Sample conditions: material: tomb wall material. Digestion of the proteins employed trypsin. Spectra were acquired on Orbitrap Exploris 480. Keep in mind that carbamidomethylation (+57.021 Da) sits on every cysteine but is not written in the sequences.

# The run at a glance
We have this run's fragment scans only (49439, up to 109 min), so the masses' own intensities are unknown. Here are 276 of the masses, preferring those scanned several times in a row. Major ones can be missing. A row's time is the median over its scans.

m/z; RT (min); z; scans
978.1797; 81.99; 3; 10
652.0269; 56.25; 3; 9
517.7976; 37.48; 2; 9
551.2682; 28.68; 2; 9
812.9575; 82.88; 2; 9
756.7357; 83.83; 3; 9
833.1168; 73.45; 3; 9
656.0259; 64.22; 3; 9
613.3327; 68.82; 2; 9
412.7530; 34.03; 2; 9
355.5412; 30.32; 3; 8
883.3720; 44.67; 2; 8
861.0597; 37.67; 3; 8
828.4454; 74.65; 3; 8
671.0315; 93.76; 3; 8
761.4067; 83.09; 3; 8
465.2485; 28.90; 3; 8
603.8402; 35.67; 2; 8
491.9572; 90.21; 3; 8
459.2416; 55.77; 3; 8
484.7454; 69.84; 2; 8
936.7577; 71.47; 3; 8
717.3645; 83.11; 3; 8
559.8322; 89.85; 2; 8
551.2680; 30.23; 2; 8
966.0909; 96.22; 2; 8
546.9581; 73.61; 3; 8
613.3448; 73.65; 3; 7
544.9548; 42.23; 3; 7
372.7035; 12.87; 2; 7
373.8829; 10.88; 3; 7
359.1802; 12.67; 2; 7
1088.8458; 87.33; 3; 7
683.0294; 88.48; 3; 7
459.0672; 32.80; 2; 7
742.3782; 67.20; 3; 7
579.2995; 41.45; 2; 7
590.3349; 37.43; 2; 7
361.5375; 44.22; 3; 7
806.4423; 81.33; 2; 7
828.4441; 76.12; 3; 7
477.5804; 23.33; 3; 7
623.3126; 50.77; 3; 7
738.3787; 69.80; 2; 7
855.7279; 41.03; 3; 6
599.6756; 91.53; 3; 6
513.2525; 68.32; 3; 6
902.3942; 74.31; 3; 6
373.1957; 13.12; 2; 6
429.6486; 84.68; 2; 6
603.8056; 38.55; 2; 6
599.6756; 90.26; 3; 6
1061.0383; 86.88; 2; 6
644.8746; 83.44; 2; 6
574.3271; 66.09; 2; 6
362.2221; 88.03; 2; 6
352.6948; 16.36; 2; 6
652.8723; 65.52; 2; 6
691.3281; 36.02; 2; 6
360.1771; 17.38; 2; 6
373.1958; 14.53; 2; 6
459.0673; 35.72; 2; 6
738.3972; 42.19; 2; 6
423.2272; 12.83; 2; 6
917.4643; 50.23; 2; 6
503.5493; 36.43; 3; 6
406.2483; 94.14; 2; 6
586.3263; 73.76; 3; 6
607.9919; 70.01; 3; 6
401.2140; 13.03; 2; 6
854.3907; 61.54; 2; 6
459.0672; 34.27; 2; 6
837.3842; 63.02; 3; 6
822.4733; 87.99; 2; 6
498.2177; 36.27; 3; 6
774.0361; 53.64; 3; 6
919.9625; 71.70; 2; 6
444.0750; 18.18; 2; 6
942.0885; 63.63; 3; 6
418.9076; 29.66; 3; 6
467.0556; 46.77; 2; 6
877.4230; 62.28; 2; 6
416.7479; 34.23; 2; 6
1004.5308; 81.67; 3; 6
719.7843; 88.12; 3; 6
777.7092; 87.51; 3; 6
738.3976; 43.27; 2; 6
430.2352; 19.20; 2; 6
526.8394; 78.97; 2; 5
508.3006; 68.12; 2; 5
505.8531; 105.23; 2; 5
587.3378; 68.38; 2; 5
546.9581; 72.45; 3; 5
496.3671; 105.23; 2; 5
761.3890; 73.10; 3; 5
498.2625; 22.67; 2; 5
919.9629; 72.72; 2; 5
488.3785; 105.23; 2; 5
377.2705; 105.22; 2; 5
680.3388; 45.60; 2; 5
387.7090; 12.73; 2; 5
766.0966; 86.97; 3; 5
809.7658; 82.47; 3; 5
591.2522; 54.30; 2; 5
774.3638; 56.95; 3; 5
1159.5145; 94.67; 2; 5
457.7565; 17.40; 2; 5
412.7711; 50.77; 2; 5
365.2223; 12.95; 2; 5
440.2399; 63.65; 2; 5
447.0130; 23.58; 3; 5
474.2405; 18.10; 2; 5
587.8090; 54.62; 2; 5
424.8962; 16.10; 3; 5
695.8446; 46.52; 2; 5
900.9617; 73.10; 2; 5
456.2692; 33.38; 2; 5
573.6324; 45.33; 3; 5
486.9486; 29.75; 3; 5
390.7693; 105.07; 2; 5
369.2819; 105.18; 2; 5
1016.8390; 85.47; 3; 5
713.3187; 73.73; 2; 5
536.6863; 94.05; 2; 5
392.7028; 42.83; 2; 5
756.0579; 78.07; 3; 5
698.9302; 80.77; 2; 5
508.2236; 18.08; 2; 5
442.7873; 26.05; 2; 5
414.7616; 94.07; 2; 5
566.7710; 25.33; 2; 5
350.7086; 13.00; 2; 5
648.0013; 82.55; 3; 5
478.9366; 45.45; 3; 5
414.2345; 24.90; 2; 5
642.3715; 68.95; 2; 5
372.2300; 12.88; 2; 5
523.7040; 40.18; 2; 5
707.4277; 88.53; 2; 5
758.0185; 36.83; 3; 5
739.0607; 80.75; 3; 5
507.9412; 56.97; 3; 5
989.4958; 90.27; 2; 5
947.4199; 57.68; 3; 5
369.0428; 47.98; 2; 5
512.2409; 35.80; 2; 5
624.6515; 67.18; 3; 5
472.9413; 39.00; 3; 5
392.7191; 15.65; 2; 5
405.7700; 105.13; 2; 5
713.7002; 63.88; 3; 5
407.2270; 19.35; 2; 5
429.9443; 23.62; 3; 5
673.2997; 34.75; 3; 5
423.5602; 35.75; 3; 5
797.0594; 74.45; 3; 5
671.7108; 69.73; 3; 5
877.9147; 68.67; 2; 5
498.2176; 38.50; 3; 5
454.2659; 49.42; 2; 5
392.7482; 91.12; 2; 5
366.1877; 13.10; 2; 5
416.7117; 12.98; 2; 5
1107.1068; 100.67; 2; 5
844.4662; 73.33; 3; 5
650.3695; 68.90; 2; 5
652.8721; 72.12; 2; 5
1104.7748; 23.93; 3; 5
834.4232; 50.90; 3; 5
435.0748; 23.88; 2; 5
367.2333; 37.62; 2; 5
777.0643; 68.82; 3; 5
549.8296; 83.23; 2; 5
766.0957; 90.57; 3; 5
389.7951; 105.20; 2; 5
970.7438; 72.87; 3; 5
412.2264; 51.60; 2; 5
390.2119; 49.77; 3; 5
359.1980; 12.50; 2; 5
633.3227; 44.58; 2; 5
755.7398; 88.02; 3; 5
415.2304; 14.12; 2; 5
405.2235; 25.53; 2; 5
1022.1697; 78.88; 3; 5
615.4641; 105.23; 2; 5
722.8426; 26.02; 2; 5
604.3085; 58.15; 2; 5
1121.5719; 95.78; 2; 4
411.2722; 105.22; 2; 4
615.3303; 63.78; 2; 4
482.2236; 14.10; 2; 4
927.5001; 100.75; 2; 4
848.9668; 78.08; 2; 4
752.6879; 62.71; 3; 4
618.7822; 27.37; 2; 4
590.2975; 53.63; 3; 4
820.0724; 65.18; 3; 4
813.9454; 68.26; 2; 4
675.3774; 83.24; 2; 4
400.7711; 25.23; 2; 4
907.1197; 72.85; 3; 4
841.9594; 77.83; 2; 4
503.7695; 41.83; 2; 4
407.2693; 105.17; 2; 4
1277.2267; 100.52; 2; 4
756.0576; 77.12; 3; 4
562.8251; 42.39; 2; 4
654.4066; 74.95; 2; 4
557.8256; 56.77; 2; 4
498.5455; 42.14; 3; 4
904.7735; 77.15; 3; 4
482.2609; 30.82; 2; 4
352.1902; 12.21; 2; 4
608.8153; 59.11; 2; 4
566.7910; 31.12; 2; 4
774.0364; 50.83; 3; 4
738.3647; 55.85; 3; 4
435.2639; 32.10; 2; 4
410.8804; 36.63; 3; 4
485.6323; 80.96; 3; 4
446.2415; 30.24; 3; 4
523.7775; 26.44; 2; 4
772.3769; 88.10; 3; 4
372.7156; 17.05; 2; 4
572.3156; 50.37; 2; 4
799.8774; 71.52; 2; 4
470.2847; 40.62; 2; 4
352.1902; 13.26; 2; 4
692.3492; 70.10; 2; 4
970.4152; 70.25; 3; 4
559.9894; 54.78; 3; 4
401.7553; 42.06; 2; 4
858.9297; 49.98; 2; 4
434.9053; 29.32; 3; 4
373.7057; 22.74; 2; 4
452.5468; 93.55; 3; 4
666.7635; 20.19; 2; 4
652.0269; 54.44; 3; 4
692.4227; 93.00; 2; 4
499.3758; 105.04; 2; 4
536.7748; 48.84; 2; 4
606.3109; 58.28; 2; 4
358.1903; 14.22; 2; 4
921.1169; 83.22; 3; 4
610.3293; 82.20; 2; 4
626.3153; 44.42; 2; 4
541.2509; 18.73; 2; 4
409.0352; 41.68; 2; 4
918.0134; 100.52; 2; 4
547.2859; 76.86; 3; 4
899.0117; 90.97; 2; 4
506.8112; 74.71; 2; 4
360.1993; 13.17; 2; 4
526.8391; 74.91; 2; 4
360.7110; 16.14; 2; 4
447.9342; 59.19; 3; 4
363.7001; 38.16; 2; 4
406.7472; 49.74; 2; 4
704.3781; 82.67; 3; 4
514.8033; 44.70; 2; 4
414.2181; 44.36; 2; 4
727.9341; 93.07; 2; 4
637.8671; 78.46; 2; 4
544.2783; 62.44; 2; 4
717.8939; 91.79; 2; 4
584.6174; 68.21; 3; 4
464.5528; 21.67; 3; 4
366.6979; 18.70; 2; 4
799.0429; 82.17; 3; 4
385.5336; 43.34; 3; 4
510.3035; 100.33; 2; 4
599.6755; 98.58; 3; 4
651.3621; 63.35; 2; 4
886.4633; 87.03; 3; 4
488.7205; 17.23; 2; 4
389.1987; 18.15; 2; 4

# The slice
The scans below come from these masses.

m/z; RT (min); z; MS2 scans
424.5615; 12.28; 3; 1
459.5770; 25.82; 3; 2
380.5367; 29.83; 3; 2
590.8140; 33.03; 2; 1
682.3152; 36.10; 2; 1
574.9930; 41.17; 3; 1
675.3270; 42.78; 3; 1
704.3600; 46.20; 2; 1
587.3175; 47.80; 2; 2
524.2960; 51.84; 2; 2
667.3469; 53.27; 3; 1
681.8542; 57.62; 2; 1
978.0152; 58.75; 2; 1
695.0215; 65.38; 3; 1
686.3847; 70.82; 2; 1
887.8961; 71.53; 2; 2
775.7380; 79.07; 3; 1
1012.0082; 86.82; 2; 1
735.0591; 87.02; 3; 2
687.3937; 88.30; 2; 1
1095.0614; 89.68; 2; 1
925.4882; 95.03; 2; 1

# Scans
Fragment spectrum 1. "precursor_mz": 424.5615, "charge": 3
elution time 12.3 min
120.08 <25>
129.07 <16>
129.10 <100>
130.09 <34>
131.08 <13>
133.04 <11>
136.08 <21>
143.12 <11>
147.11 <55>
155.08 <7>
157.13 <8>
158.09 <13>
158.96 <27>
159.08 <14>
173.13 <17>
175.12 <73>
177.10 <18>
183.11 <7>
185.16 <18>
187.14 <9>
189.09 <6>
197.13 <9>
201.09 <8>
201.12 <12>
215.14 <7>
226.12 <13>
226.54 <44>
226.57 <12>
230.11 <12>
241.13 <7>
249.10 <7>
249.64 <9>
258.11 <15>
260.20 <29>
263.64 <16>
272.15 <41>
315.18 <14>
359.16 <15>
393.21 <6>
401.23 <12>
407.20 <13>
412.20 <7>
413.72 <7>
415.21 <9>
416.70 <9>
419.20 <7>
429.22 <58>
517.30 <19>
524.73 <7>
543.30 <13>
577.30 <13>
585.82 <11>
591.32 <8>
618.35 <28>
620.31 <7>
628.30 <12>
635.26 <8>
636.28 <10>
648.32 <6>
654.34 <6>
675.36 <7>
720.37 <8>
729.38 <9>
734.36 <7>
Top candidate: TGRNPQTGAEIK
Certainty: very high
Alternatives: none
Peak labels: y1-H2O+ (129.10), b4+ (429.22), y1+ (147.11), y1-NH3+ (130.09), y2+ (260.20), y6+ (618.35), y5+ (517.30), b5++ (263.64), int(TGAE) (359.16), int(GAE) (258.11), b2+ (159.08), b3+ (315.18), a2+ (131.08), y11-NH3++ (577.30), b3++ (158.09), a4+ (401.23), int(TGA) (230.11), y11++ (585.82), y7-NH3+ (729.38), y8-NH3++ (413.72), b4-NH3+ (412.20), b6+ (654.34)

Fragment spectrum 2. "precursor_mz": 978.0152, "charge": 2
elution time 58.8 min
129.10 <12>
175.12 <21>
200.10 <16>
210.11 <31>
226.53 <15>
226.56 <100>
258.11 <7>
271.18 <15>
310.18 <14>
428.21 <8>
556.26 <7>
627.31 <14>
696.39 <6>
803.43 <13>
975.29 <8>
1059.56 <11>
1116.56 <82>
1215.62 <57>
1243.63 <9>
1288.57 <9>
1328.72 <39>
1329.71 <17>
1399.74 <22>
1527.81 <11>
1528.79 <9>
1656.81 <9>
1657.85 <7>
Top candidate: AAGVEQALVGQQATEEVVR
Certainty: very high
Alternatives: none
Peak labels: y10+ (1116.56), y11+ (1215.62), y12+ (1328.72), y13+ (1399.74), y1+ (175.12), b3+ (200.10), b7+ (627.31), y7+ (803.43), y14+ (1527.81), y9+ (1059.56), b5+ (428.21), b6+ (556.26), int(EQ) (258.11)

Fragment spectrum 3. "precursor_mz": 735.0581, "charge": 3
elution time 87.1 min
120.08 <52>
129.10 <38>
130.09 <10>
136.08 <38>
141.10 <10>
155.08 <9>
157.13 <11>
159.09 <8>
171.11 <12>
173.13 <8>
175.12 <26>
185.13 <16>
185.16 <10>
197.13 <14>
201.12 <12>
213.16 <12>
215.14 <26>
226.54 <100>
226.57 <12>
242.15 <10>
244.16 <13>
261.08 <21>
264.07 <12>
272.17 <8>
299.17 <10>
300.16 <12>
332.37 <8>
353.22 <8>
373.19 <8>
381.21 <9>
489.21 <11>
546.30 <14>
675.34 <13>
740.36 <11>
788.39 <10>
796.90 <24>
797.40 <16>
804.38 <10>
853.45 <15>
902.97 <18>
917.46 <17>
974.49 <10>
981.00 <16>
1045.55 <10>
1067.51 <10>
Top candidate: EIGVVILGDFDKIEEGQSVR
Certainty: very high
Alternatives: none
Peak labels: F immonium (120.08), a2+ (215.14), y1+ (175.12), y14++ (796.90), y16++ (902.97), y8+ (917.46), y18++ (981.00), y15++ (853.45), y5+ (546.30), y6+ (675.34), b3+ (300.16), y13++ (740.36), y14-NH3++ (788.39), y7+ (804.38), y9+ (1045.55), b4-H2O+ (381.21)

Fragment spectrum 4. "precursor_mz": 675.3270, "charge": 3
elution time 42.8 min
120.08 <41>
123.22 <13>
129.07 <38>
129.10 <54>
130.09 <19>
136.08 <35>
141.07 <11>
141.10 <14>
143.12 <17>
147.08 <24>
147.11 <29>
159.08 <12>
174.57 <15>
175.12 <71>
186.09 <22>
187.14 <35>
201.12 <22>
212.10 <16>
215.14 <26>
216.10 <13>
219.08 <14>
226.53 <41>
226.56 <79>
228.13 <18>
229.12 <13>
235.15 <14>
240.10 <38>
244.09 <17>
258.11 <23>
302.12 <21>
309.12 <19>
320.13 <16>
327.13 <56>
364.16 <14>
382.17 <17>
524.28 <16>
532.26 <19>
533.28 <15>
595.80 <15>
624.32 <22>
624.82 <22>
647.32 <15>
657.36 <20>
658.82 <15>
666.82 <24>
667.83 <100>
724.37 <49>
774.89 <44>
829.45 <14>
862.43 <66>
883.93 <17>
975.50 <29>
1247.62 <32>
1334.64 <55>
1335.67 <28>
Top candidate: EQSMTISGGSALSKEDIDR
Certainty: very high
Alternatives: none
Peak labels: y13++ (667.83), y1+ (175.12), y7+ (862.43), b3-H2O+ (327.13), y13+ (1334.64), y14++ (724.37), y15++ (774.89), b2-H2O+ (240.10), int(TI-CO) (187.14), y12+ (1247.62), y8+ (975.50), int(TI) (215.14), b2+ (258.11), y12++ iso1 (624.82), int(IS) (201.12), y12++ (624.32), int(SMT-H2O) (302.12), y17++ (883.93), int(SMT) (320.13), y11++ (595.80), y13-H2O++ (658.82), int(SM) (219.08), int(DI) (229.12), int(QS) (216.10), int(SA) (159.08), int(SA-H2O) (141.07)

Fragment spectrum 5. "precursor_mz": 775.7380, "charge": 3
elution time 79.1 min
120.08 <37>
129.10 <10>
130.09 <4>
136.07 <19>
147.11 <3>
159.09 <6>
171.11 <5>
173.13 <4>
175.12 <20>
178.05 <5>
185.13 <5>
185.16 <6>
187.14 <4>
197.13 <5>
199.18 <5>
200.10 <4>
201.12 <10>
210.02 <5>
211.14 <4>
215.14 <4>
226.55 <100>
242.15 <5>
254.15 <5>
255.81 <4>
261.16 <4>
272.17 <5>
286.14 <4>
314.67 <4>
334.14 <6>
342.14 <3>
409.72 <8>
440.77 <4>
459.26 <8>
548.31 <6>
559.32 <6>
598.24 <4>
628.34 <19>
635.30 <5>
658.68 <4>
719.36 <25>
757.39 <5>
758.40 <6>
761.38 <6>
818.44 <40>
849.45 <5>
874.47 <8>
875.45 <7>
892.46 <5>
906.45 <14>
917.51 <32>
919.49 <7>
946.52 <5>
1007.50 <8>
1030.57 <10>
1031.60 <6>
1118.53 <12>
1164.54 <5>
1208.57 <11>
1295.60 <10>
Top candidate: unidentified

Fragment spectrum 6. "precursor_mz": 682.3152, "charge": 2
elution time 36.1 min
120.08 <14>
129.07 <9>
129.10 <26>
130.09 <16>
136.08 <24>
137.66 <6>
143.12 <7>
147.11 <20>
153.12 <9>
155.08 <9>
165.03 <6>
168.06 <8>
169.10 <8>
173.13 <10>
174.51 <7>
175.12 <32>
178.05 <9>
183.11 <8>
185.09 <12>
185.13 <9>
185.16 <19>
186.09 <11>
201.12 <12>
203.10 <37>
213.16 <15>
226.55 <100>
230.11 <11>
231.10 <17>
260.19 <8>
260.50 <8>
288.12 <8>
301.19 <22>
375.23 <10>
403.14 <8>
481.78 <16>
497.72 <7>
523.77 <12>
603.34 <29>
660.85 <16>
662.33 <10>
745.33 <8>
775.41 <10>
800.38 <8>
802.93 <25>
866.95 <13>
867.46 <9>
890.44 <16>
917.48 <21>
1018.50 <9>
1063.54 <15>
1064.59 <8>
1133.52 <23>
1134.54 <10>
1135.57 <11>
Top candidate: TEDGAN(+0.98)ITADDIK
Certainty: very high
Alternatives: none
Peak labels: a2+ (203.10), y1-H2O+ (129.10), y11+ (1133.52), y1+ (147.11), b2+ (231.10), y8+ (890.44), y1-NH3+ (130.09), y6+ (662.33), y7+ (775.41), y3+ (375.23), y10+ (1018.50), int(TAD) (288.12), y2+ (260.19), b4+ (403.14)

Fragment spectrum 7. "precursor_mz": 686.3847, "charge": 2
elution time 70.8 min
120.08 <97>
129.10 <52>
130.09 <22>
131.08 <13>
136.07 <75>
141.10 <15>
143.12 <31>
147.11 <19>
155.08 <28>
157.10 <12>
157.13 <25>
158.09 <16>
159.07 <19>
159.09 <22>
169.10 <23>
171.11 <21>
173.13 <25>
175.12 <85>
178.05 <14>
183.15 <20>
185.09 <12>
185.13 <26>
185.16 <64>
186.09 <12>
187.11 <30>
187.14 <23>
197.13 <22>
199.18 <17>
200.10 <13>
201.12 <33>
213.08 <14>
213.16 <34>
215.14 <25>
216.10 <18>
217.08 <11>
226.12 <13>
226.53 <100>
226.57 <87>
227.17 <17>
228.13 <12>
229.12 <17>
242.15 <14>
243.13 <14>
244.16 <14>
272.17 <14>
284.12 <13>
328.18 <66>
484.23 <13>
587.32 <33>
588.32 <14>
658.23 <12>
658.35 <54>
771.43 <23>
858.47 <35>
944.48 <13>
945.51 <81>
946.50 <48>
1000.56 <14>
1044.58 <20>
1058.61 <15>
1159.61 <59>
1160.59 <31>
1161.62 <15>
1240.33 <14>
Top candidate: VIDVSSIAGIAGNR
Certainty: very high
Alternatives: none
Peak labels: y1+ (175.12), y10+ (945.51), b3+ (328.18), a2+ (185.16), y12+ (1159.61), y7+ (658.35), y9+ (858.47), b2+ (213.16), y6+ (587.32), y8+ (771.43), y11+ (1044.58), y1-NH3+ (158.09), int(IAG) (242.15)

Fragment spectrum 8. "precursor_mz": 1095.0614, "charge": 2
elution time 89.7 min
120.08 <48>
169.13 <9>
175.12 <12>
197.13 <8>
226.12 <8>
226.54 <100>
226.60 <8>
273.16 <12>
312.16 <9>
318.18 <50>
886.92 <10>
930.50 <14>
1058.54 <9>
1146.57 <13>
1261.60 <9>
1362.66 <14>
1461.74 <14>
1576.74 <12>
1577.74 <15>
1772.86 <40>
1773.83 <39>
Top candidate: GLFVPVDVTDTDQITNAVER
Certainty: high
Alternatives: none
Peak labels: b3+ (318.18), F immonium (120.08), y16+ (1772.86), y14+ iso1 (1577.74), y8+ (930.50), y12+ (1362.66), y10+ (1146.57), y14+ (1576.74), y1+ (175.12), y16++ (886.92), int(VP-CO) (169.13), int(PVD) (312.16), y11+ (1261.60), int(VP) (197.13)

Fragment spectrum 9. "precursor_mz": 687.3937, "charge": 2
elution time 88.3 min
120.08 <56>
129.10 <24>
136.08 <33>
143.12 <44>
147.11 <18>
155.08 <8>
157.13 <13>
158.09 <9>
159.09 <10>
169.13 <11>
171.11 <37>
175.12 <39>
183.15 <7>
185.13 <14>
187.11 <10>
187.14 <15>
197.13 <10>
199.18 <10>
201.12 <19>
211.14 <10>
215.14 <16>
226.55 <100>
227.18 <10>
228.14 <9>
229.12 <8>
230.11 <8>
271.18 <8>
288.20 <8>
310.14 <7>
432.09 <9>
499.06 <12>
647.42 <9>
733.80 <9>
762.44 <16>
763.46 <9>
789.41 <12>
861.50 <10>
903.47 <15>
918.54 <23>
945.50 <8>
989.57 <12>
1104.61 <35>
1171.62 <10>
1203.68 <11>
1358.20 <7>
Top candidate: AVVDAGVDLFVIR
Certainty: moderate
Alternatives: AVVDAGVDIFVIR - very low
Peak labels for the first candidate: F immonium (120.08), a2+ (143.12), y1+ (175.12), b2+ (171.11), y10+ (1104.61), y8+ (918.54), int(DL-CO) (201.12), y6+ (762.44), y9+ (989.57), y11+ (1203.68), y7+ (861.50), int(AGV) (228.14), y5+ (647.42), y1-NH3+ (158.09), y2-NH3+ (271.18), y2+ (288.20), int(DL) (229.12)

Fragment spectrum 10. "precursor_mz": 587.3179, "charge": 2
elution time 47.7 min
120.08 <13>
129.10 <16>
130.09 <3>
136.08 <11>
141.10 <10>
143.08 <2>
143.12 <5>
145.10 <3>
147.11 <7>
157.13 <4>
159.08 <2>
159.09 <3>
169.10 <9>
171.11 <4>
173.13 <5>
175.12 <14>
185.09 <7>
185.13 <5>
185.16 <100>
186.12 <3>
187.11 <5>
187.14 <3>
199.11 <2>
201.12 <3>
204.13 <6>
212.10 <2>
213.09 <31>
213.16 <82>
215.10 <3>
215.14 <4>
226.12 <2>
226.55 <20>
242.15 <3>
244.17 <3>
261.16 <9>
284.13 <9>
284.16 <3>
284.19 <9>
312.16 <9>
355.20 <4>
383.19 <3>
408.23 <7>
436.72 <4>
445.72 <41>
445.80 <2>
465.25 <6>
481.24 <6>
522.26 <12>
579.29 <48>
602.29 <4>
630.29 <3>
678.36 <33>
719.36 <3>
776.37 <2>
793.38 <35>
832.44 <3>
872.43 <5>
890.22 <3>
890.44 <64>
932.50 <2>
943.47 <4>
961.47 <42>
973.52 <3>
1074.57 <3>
Top candidate: VIAPDVGGGFGGK
Certainty: very high
Alternatives: none
Peak labels: a2+ (185.16), b2+ (213.16), y10+ (890.44), y7+ (579.29), y11+ (961.47), y10++ (445.72), y9+ (793.38), y8+ (678.36), int(PD) (213.09), y1-H2O+ (129.10), F immonium (120.08), y6+ (522.26), int(AP-CO) (141.10), b3+ (284.19), int(APD) (284.13), y3+ (261.16), int(PDV) (312.16), int(AP) (169.10), y1+ (147.11), y4+ (408.23), int(PD-CO) (185.09), y5+ (465.25), y11++ (481.24), y2+ (204.13), int(IA) (185.13), y2-NH3+ (187.11), y10-H2O+ (872.43), y10-H2O++ (436.72), int(IA-CO) (157.13), y1-NH3+ (130.09), int(APDV) (383.19), y2-H2O+ (186.12), int(DV) (215.10)

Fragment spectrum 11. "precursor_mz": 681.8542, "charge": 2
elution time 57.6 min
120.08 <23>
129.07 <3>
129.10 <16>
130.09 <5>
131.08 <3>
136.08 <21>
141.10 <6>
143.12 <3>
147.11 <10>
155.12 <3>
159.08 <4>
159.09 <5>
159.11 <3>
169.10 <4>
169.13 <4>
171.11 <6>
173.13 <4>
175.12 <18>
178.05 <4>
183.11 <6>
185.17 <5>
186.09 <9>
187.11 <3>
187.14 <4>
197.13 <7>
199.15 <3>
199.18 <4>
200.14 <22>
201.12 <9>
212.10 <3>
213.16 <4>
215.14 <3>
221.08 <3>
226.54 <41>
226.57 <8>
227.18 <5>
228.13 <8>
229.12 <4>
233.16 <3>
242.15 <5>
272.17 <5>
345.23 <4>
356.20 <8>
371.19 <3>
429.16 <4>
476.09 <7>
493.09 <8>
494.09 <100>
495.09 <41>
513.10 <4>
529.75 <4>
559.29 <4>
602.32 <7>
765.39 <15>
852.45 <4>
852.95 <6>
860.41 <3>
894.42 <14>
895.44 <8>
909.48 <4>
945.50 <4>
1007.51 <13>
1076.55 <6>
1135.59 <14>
Top candidate: NIQLEYGAEIGR
Certainty: high
Alternatives: NLQLEYGAEIGR - very low
Peak labels for the first candidate: a2+ (200.14), Y immonium (136.08), y1+ (175.12), y7+ (765.39), y10+ (1135.59), y8+ (894.42), y9+ (1007.51), b3+ (356.20), b2+ (228.13), y6+ (602.32), y10-H2O++ (559.29), y3+ (345.23), int(QLE) (371.19)

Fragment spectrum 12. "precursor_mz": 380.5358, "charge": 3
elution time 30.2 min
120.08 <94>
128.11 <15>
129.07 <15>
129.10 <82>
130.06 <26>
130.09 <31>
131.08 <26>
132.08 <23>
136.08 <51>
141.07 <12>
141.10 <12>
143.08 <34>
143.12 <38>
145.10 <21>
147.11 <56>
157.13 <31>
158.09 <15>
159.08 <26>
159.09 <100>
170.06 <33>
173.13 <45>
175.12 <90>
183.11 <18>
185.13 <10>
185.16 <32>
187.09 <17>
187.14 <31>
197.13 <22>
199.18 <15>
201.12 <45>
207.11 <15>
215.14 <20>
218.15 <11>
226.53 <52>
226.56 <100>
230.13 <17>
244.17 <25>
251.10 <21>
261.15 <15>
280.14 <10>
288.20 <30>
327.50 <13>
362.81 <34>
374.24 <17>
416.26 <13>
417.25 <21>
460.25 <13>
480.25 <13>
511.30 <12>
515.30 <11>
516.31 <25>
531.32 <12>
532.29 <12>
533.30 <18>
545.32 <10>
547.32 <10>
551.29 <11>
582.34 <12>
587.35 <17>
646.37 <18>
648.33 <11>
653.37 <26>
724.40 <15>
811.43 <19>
Top candidate: AAWSAAAHLGGK
Certainty: very high
Alternatives: none
Peak labels: W immonium (159.09), y1-H2O+ (129.10), y1+ (147.11), b2+ (143.08), y1-NH3+ (130.09), y7+ (653.37), y3++ (131.08), y9+ (811.43), y4+ (374.24), y3+ (261.15), y8+ (724.40), y6+ (582.34), y5+ (511.30), int(AAH) (280.14)

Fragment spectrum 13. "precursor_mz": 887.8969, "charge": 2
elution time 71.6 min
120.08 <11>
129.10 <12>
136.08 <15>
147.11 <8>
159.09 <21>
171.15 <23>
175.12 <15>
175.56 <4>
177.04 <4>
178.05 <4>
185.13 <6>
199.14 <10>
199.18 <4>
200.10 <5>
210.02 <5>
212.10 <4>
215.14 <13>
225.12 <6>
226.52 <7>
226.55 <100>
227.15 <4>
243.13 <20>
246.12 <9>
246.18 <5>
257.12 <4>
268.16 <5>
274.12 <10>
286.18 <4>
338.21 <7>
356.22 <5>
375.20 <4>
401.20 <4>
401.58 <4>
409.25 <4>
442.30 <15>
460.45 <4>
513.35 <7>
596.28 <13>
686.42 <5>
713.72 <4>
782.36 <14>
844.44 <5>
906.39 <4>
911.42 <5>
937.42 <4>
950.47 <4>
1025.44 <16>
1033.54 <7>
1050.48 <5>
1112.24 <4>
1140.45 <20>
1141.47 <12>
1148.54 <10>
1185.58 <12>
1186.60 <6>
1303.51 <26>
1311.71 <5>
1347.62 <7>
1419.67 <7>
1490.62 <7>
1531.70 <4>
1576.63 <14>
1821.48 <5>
Top candidate: VVSWYDNEWGYSNR
Certainty: very high
Alternatives: none
Peak labels: y10+ (1303.51), a2+ (171.15), W immonium (159.09), y9+ (1140.45), y8+ (1025.44), Y immonium (136.08), y1+ (175.12), y6+ (782.36), y12+ (1576.63), y5+ (596.28), b2+ (199.14), b3-H2O+ (268.16), y7+ (911.42), b3+ (286.18)

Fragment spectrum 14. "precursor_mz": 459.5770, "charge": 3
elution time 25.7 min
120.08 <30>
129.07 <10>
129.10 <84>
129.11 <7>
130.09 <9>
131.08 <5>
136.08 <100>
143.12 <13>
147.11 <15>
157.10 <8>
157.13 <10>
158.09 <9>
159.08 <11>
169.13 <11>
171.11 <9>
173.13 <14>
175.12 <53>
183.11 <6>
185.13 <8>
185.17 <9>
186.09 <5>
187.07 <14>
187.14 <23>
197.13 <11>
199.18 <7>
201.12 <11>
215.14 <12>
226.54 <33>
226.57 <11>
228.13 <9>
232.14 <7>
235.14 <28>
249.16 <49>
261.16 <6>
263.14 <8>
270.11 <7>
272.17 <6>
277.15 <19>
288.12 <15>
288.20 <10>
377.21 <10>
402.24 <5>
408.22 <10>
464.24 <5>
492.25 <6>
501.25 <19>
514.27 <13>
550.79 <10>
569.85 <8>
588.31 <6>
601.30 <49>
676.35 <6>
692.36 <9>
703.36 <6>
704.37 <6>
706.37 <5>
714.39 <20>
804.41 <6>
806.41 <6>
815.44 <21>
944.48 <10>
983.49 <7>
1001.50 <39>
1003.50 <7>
Top candidate: IYVGETISHTTR
Certainty: very high
Alternatives: none
Peak labels: Y immonium (136.08), int(VG-CO) (129.10), y1+ (175.12), a2+ (249.16), y5+ (601.30), y9+ (1001.50), int(YV-CO) (235.14), int(TI-CO) (187.14), y7+ (815.44), y6+ (714.39), b2+ (277.15), y9++ (501.25), int(GET) (288.12), int(IS-CO) (173.13), int(GE) (187.07), y4+ (514.27), int(TI) (215.14), int(IS) (201.12), int(GE-CO) (159.08), int(TI-H2O) (197.13), y10++ (550.79), y8+ (944.48), y3+ (377.21), y7++ (408.22), y1-NH3+ (158.09), int(VG) (157.10), int(YV) (263.14), int(GET-H2O) (270.11), y9-H2O+ (983.49), R immonium (129.11), y9-H2O++ (492.25), int(IS-H2O) (183.11)

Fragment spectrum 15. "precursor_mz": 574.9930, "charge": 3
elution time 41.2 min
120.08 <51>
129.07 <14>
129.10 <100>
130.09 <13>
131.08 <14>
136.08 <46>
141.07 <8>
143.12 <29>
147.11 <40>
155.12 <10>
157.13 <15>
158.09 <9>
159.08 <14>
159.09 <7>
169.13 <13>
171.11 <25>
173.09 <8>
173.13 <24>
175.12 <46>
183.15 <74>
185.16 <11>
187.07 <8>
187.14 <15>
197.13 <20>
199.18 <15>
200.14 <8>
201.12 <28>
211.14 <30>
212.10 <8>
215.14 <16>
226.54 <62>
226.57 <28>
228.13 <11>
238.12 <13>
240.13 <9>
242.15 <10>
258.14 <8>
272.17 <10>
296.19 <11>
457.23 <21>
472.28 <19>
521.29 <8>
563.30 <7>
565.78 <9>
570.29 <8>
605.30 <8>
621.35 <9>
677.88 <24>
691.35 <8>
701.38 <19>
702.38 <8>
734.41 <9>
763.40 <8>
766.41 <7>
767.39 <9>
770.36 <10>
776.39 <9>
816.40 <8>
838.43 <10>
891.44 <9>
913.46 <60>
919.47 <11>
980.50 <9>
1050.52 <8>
Top candidate: GTPIITVKPN(+0.98)SAAPVEK
Certainty: very high
Alternatives: none
Peak labels: y1-H2O+ (129.10), y9+ (913.46), y1+ (147.11), y13++ (677.88), y9++ (457.23), y4+ (472.28), y7+ (701.38), a2+ (131.08), b2+ (159.08), y1-NH3+ (130.09), b3-H2O+ (238.12), a3+ (228.13), y12++ (621.35), int(AAP) (240.13), y14++ (734.41), y10++ (521.29), y2-H2O+ (258.14), b2-H2O+ (141.07), y8+ (816.40)

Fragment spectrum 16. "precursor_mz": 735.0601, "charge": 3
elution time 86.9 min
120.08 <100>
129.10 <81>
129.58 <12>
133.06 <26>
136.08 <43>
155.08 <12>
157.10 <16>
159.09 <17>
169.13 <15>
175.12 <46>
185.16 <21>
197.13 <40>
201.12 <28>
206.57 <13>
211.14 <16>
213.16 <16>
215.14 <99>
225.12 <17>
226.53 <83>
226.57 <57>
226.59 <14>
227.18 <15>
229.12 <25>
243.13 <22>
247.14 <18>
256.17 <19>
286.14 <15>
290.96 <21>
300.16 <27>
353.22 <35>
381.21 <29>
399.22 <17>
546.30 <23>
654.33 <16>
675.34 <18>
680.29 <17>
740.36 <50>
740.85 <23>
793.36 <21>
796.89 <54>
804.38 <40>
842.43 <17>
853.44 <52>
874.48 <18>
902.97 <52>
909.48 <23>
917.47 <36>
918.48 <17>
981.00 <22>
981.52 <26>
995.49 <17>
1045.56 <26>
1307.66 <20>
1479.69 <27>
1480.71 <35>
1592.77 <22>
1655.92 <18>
Same precursor as scan 3 and at about the same time. The peaks in common include that scan's y7+, y8+, y9+, y13++, y14++, y15++, y16++ and y18++.
Top candidate: EIGVVILGDFDKIEEGQSVR
Certainty: very high
Alternatives: none
Peak labels: F immonium (120.08), a2+ (215.14), int(GV-CO) (129.10), y14++ (796.89), y15++ (853.44), y16++ (902.97), y13++ (740.36), y1+ (175.12), y7+ (804.38), y8+ (917.47), b4-H2O+ (381.21), b3+ (300.16), y13+ (1479.69), y9+ (1045.56), y5+ (546.30), y18++ (981.00), y14+ (1592.77), b2+ (243.13), int(VI-CO) (185.16), y11+ (1307.66), int(GVV) (256.17), y6+ (675.34), b2-H2O+ (225.12), b4+ (399.22), int(VI) (213.16), int(GV) (157.10), y11++ (654.33), int(IL) (227.18), int(LGD) (286.14)

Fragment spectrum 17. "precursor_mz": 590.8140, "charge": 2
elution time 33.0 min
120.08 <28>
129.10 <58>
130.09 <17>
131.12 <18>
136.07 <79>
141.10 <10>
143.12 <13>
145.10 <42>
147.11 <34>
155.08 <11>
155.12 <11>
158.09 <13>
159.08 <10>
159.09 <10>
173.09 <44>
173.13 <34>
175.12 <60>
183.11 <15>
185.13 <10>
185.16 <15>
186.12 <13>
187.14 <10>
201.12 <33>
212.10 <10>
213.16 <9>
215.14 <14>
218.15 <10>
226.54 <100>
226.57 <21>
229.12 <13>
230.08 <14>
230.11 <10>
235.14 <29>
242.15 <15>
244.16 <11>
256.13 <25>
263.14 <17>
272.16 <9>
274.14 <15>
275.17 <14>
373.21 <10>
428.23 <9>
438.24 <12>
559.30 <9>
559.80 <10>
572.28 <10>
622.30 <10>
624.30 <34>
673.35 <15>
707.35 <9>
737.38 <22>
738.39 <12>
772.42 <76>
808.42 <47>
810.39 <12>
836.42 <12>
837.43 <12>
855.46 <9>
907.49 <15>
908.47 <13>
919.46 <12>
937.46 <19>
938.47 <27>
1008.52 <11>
Top candidate: TATVALGEYQK
Certainty: very high
Alternatives: none
Peak labels: Y immonium (136.07), y1-H2O+ (129.10), y7+ (808.42), b2+ (173.09), a2+ (145.10), y5+ (624.30), y1+ (147.11), b3-H2O+ (256.13), y6+ (737.38), y1-NH3+ (130.09), b3+ (274.14), y8+ (907.49), int(ALG) (242.15), y2+ (275.17), y3+ (438.24), y9+ (1008.52), b2-H2O+ (155.08), b4+ (373.21), int(ATV) (272.16)

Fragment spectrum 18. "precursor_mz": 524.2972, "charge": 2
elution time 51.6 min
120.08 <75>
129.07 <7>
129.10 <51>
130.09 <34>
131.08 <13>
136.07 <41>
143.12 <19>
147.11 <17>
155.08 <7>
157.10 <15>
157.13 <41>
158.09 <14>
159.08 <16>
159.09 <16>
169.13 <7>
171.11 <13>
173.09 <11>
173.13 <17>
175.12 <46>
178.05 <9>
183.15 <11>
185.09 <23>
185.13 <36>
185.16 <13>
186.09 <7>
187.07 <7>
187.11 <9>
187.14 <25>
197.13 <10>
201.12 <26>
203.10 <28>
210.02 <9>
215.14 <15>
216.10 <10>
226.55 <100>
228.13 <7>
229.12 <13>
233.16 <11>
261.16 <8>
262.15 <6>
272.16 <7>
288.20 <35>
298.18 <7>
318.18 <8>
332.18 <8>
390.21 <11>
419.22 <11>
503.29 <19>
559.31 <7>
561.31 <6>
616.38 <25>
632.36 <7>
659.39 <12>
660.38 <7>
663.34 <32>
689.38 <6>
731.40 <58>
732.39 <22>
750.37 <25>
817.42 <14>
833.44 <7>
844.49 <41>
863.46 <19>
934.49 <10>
Top candidate: TTIDLLQSR selected as M+1
Certainty: very high
Alternatives: none
Peak labels: y6+ (731.40), y1+ (175.12), y7+ (844.49), b2+ (203.10), y5+ (616.38), b2-H2O+ (185.09), y4+ (503.29), y1-NH3+ (158.09), y3+ (390.21), b3-H2O+ (298.18), y2+ (262.15)

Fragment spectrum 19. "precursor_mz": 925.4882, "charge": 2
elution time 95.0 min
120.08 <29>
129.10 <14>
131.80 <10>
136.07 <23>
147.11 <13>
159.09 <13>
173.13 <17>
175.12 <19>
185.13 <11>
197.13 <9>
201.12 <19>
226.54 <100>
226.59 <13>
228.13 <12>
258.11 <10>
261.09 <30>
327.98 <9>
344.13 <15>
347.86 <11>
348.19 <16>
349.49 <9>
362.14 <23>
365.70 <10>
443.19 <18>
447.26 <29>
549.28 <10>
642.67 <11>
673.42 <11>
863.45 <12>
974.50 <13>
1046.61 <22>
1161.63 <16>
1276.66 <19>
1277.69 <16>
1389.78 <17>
Top candidate: METVLDDPYILIVNSK
Certainty: very high
Alternatives: none
Peak labels: b2+ (261.09), y4+ (447.26), b3+ (362.14), Y immonium (136.07), y9+ (1046.61), y11+ (1276.66), int(TV) (201.12), b4-H2O+ (443.19), y12+ (1389.78), int(TV-CO) (173.13), y3+ (348.19), y10+ (1161.63), b3-H2O+ (344.13), y1-H2O+ (129.10), y1+ (147.11), y6+ (673.42)

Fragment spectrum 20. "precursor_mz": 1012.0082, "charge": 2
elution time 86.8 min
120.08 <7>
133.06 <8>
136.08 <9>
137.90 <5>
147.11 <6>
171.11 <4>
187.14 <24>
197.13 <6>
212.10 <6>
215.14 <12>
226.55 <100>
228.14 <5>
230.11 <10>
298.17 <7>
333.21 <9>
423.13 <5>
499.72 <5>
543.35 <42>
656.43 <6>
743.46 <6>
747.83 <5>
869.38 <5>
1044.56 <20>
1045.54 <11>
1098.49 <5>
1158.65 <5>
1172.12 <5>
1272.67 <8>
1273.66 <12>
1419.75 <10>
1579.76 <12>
Top candidate: TLTQCFDLGEDSLPLSVK
Certainty: very high
Alternatives: none
Peak labels: y5+ (543.35), a2+ (187.14), y10+ (1044.56), y14+ (1579.76), b2+ (215.14), int(TQ) (230.11), y13+ (1419.75), y3+ (333.21), y12+ (1272.67), F immonium (120.08), b3-H2O+ (298.17), b2-H2O+ (197.13), y1+ (147.11), y6+ (656.43), y7+ (743.46), int(TQ-H2O) (212.10), int(CFD) (423.13), int(LG) (171.11)

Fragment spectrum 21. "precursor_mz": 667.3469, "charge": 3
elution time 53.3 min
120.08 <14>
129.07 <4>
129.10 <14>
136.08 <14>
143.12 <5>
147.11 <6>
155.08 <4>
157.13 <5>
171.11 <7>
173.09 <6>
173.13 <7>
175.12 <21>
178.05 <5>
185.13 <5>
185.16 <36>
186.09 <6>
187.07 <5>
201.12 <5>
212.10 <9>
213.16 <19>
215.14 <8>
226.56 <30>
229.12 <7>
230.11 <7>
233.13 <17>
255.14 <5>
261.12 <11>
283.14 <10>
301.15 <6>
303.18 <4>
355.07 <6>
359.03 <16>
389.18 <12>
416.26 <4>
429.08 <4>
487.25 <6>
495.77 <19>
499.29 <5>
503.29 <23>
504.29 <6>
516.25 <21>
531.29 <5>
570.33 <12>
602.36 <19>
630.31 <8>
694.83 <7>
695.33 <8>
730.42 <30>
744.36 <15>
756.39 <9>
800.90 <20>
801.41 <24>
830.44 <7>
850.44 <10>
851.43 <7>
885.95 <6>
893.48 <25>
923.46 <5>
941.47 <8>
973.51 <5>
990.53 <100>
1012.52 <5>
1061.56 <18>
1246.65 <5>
Top candidate: GATAVLVEIDCRPETVNR
Certainty: very high
Alternatives: none
Peak labels: y13++ iso1 (801.41), y1+ (175.12), y8++ (516.25), y13++ (800.90), y12++ (744.36), y14++ (850.44), b4-H2O+ (283.14), b3-H2O+ (212.10), y11++ iso1 (695.33), y10++ (630.31), b3+ (230.11), y11++ (694.83), b4+ (301.15), y15++ (885.95), b2+ (129.07)

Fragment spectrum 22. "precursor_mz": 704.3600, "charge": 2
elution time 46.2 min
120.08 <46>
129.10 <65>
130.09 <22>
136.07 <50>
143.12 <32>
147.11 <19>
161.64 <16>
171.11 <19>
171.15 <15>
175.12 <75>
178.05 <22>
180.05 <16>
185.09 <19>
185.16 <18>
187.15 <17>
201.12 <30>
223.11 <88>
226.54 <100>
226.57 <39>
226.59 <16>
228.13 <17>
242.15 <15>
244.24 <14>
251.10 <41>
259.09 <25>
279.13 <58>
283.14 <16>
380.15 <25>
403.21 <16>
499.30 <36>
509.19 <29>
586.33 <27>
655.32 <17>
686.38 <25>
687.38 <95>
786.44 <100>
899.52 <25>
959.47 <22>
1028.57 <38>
Top candidate: SYEEIVTSPQVR
Certainty: very high
Alternatives: none
Peak labels: y7+ (786.44), y6+ (687.38), a2+ (223.11), y1+ (175.12), Y immonium (136.07), b2+ (251.10), y9+ (1028.57), y4+ (499.30), int(VT) (201.12), b4+ (509.19), y5+ (586.33), b3+ (380.15), y8+ (899.52), int(EE) (259.09), int(SP) (185.09), int(QV) (228.13)

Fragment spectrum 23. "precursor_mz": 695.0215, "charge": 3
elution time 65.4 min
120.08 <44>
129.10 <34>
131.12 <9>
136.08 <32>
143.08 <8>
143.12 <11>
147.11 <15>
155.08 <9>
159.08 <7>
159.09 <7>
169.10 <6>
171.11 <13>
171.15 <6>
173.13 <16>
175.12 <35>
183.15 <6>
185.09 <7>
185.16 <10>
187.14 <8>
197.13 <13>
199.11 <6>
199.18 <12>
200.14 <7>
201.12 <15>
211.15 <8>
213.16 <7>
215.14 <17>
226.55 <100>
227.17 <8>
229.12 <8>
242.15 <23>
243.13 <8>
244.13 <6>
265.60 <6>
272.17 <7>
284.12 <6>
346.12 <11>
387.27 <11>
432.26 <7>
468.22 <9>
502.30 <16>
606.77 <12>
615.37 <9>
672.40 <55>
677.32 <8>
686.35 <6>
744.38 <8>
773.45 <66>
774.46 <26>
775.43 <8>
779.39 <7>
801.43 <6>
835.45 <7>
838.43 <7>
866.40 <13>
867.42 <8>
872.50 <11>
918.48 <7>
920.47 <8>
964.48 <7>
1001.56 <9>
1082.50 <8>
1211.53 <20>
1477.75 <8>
Top candidate: LQVEHCVSEEVTGIDLVR
Certainty: very high
Alternatives: none
Peak labels: y7+ (773.45), y6+ (672.40), y1+ (175.12), b2+ (242.15), b10+ (1211.53), y4+ (502.30), b7+ (866.40), y3+ (387.27), int(SEE) (346.12), y9+ (1001.56), b8-H2O++ (468.22), b9+ (1082.50), a7+ (838.43)

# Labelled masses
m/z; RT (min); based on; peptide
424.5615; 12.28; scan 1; TGRNPQTGAEIK
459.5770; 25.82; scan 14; IYVGETISHTTR
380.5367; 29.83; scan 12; AAWSAAAHLGGK
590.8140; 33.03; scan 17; TATVALGEYQK
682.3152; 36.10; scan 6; TEDGAN(+0.98)ITADDIK
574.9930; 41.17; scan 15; GTPIITVKPN(+0.98)SAAPVEK
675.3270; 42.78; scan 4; EQSMTISGGSALSKEDIDR
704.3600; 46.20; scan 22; SYEEIVTSPQVR
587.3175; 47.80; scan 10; VIAPDVGGGFGGK
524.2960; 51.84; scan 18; TTIDLLQSR selected as M+1
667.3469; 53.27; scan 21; GATAVLVEIDCRPETVNR
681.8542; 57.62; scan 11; NIQLEYGAEIGR
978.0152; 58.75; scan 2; AAGVEQALVGQQATEEVVR
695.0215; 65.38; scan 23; LQVEHCVSEEVTGIDLVR
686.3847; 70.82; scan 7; VIDVSSIAGIAGNR
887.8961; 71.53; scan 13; VVSWYDNEWGYSNR
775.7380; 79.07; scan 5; not assigned
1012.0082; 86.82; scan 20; TLTQCFDLGEDSLPLSVK
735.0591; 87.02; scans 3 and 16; EIGVVILGDFDKIEEGQSVR
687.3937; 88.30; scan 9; AVVDAGVDLFVIR (I or L uncertain)
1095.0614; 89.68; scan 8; GLFVPVDVTDTDQITNAVER
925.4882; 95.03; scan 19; METVLDDPYILIVNSK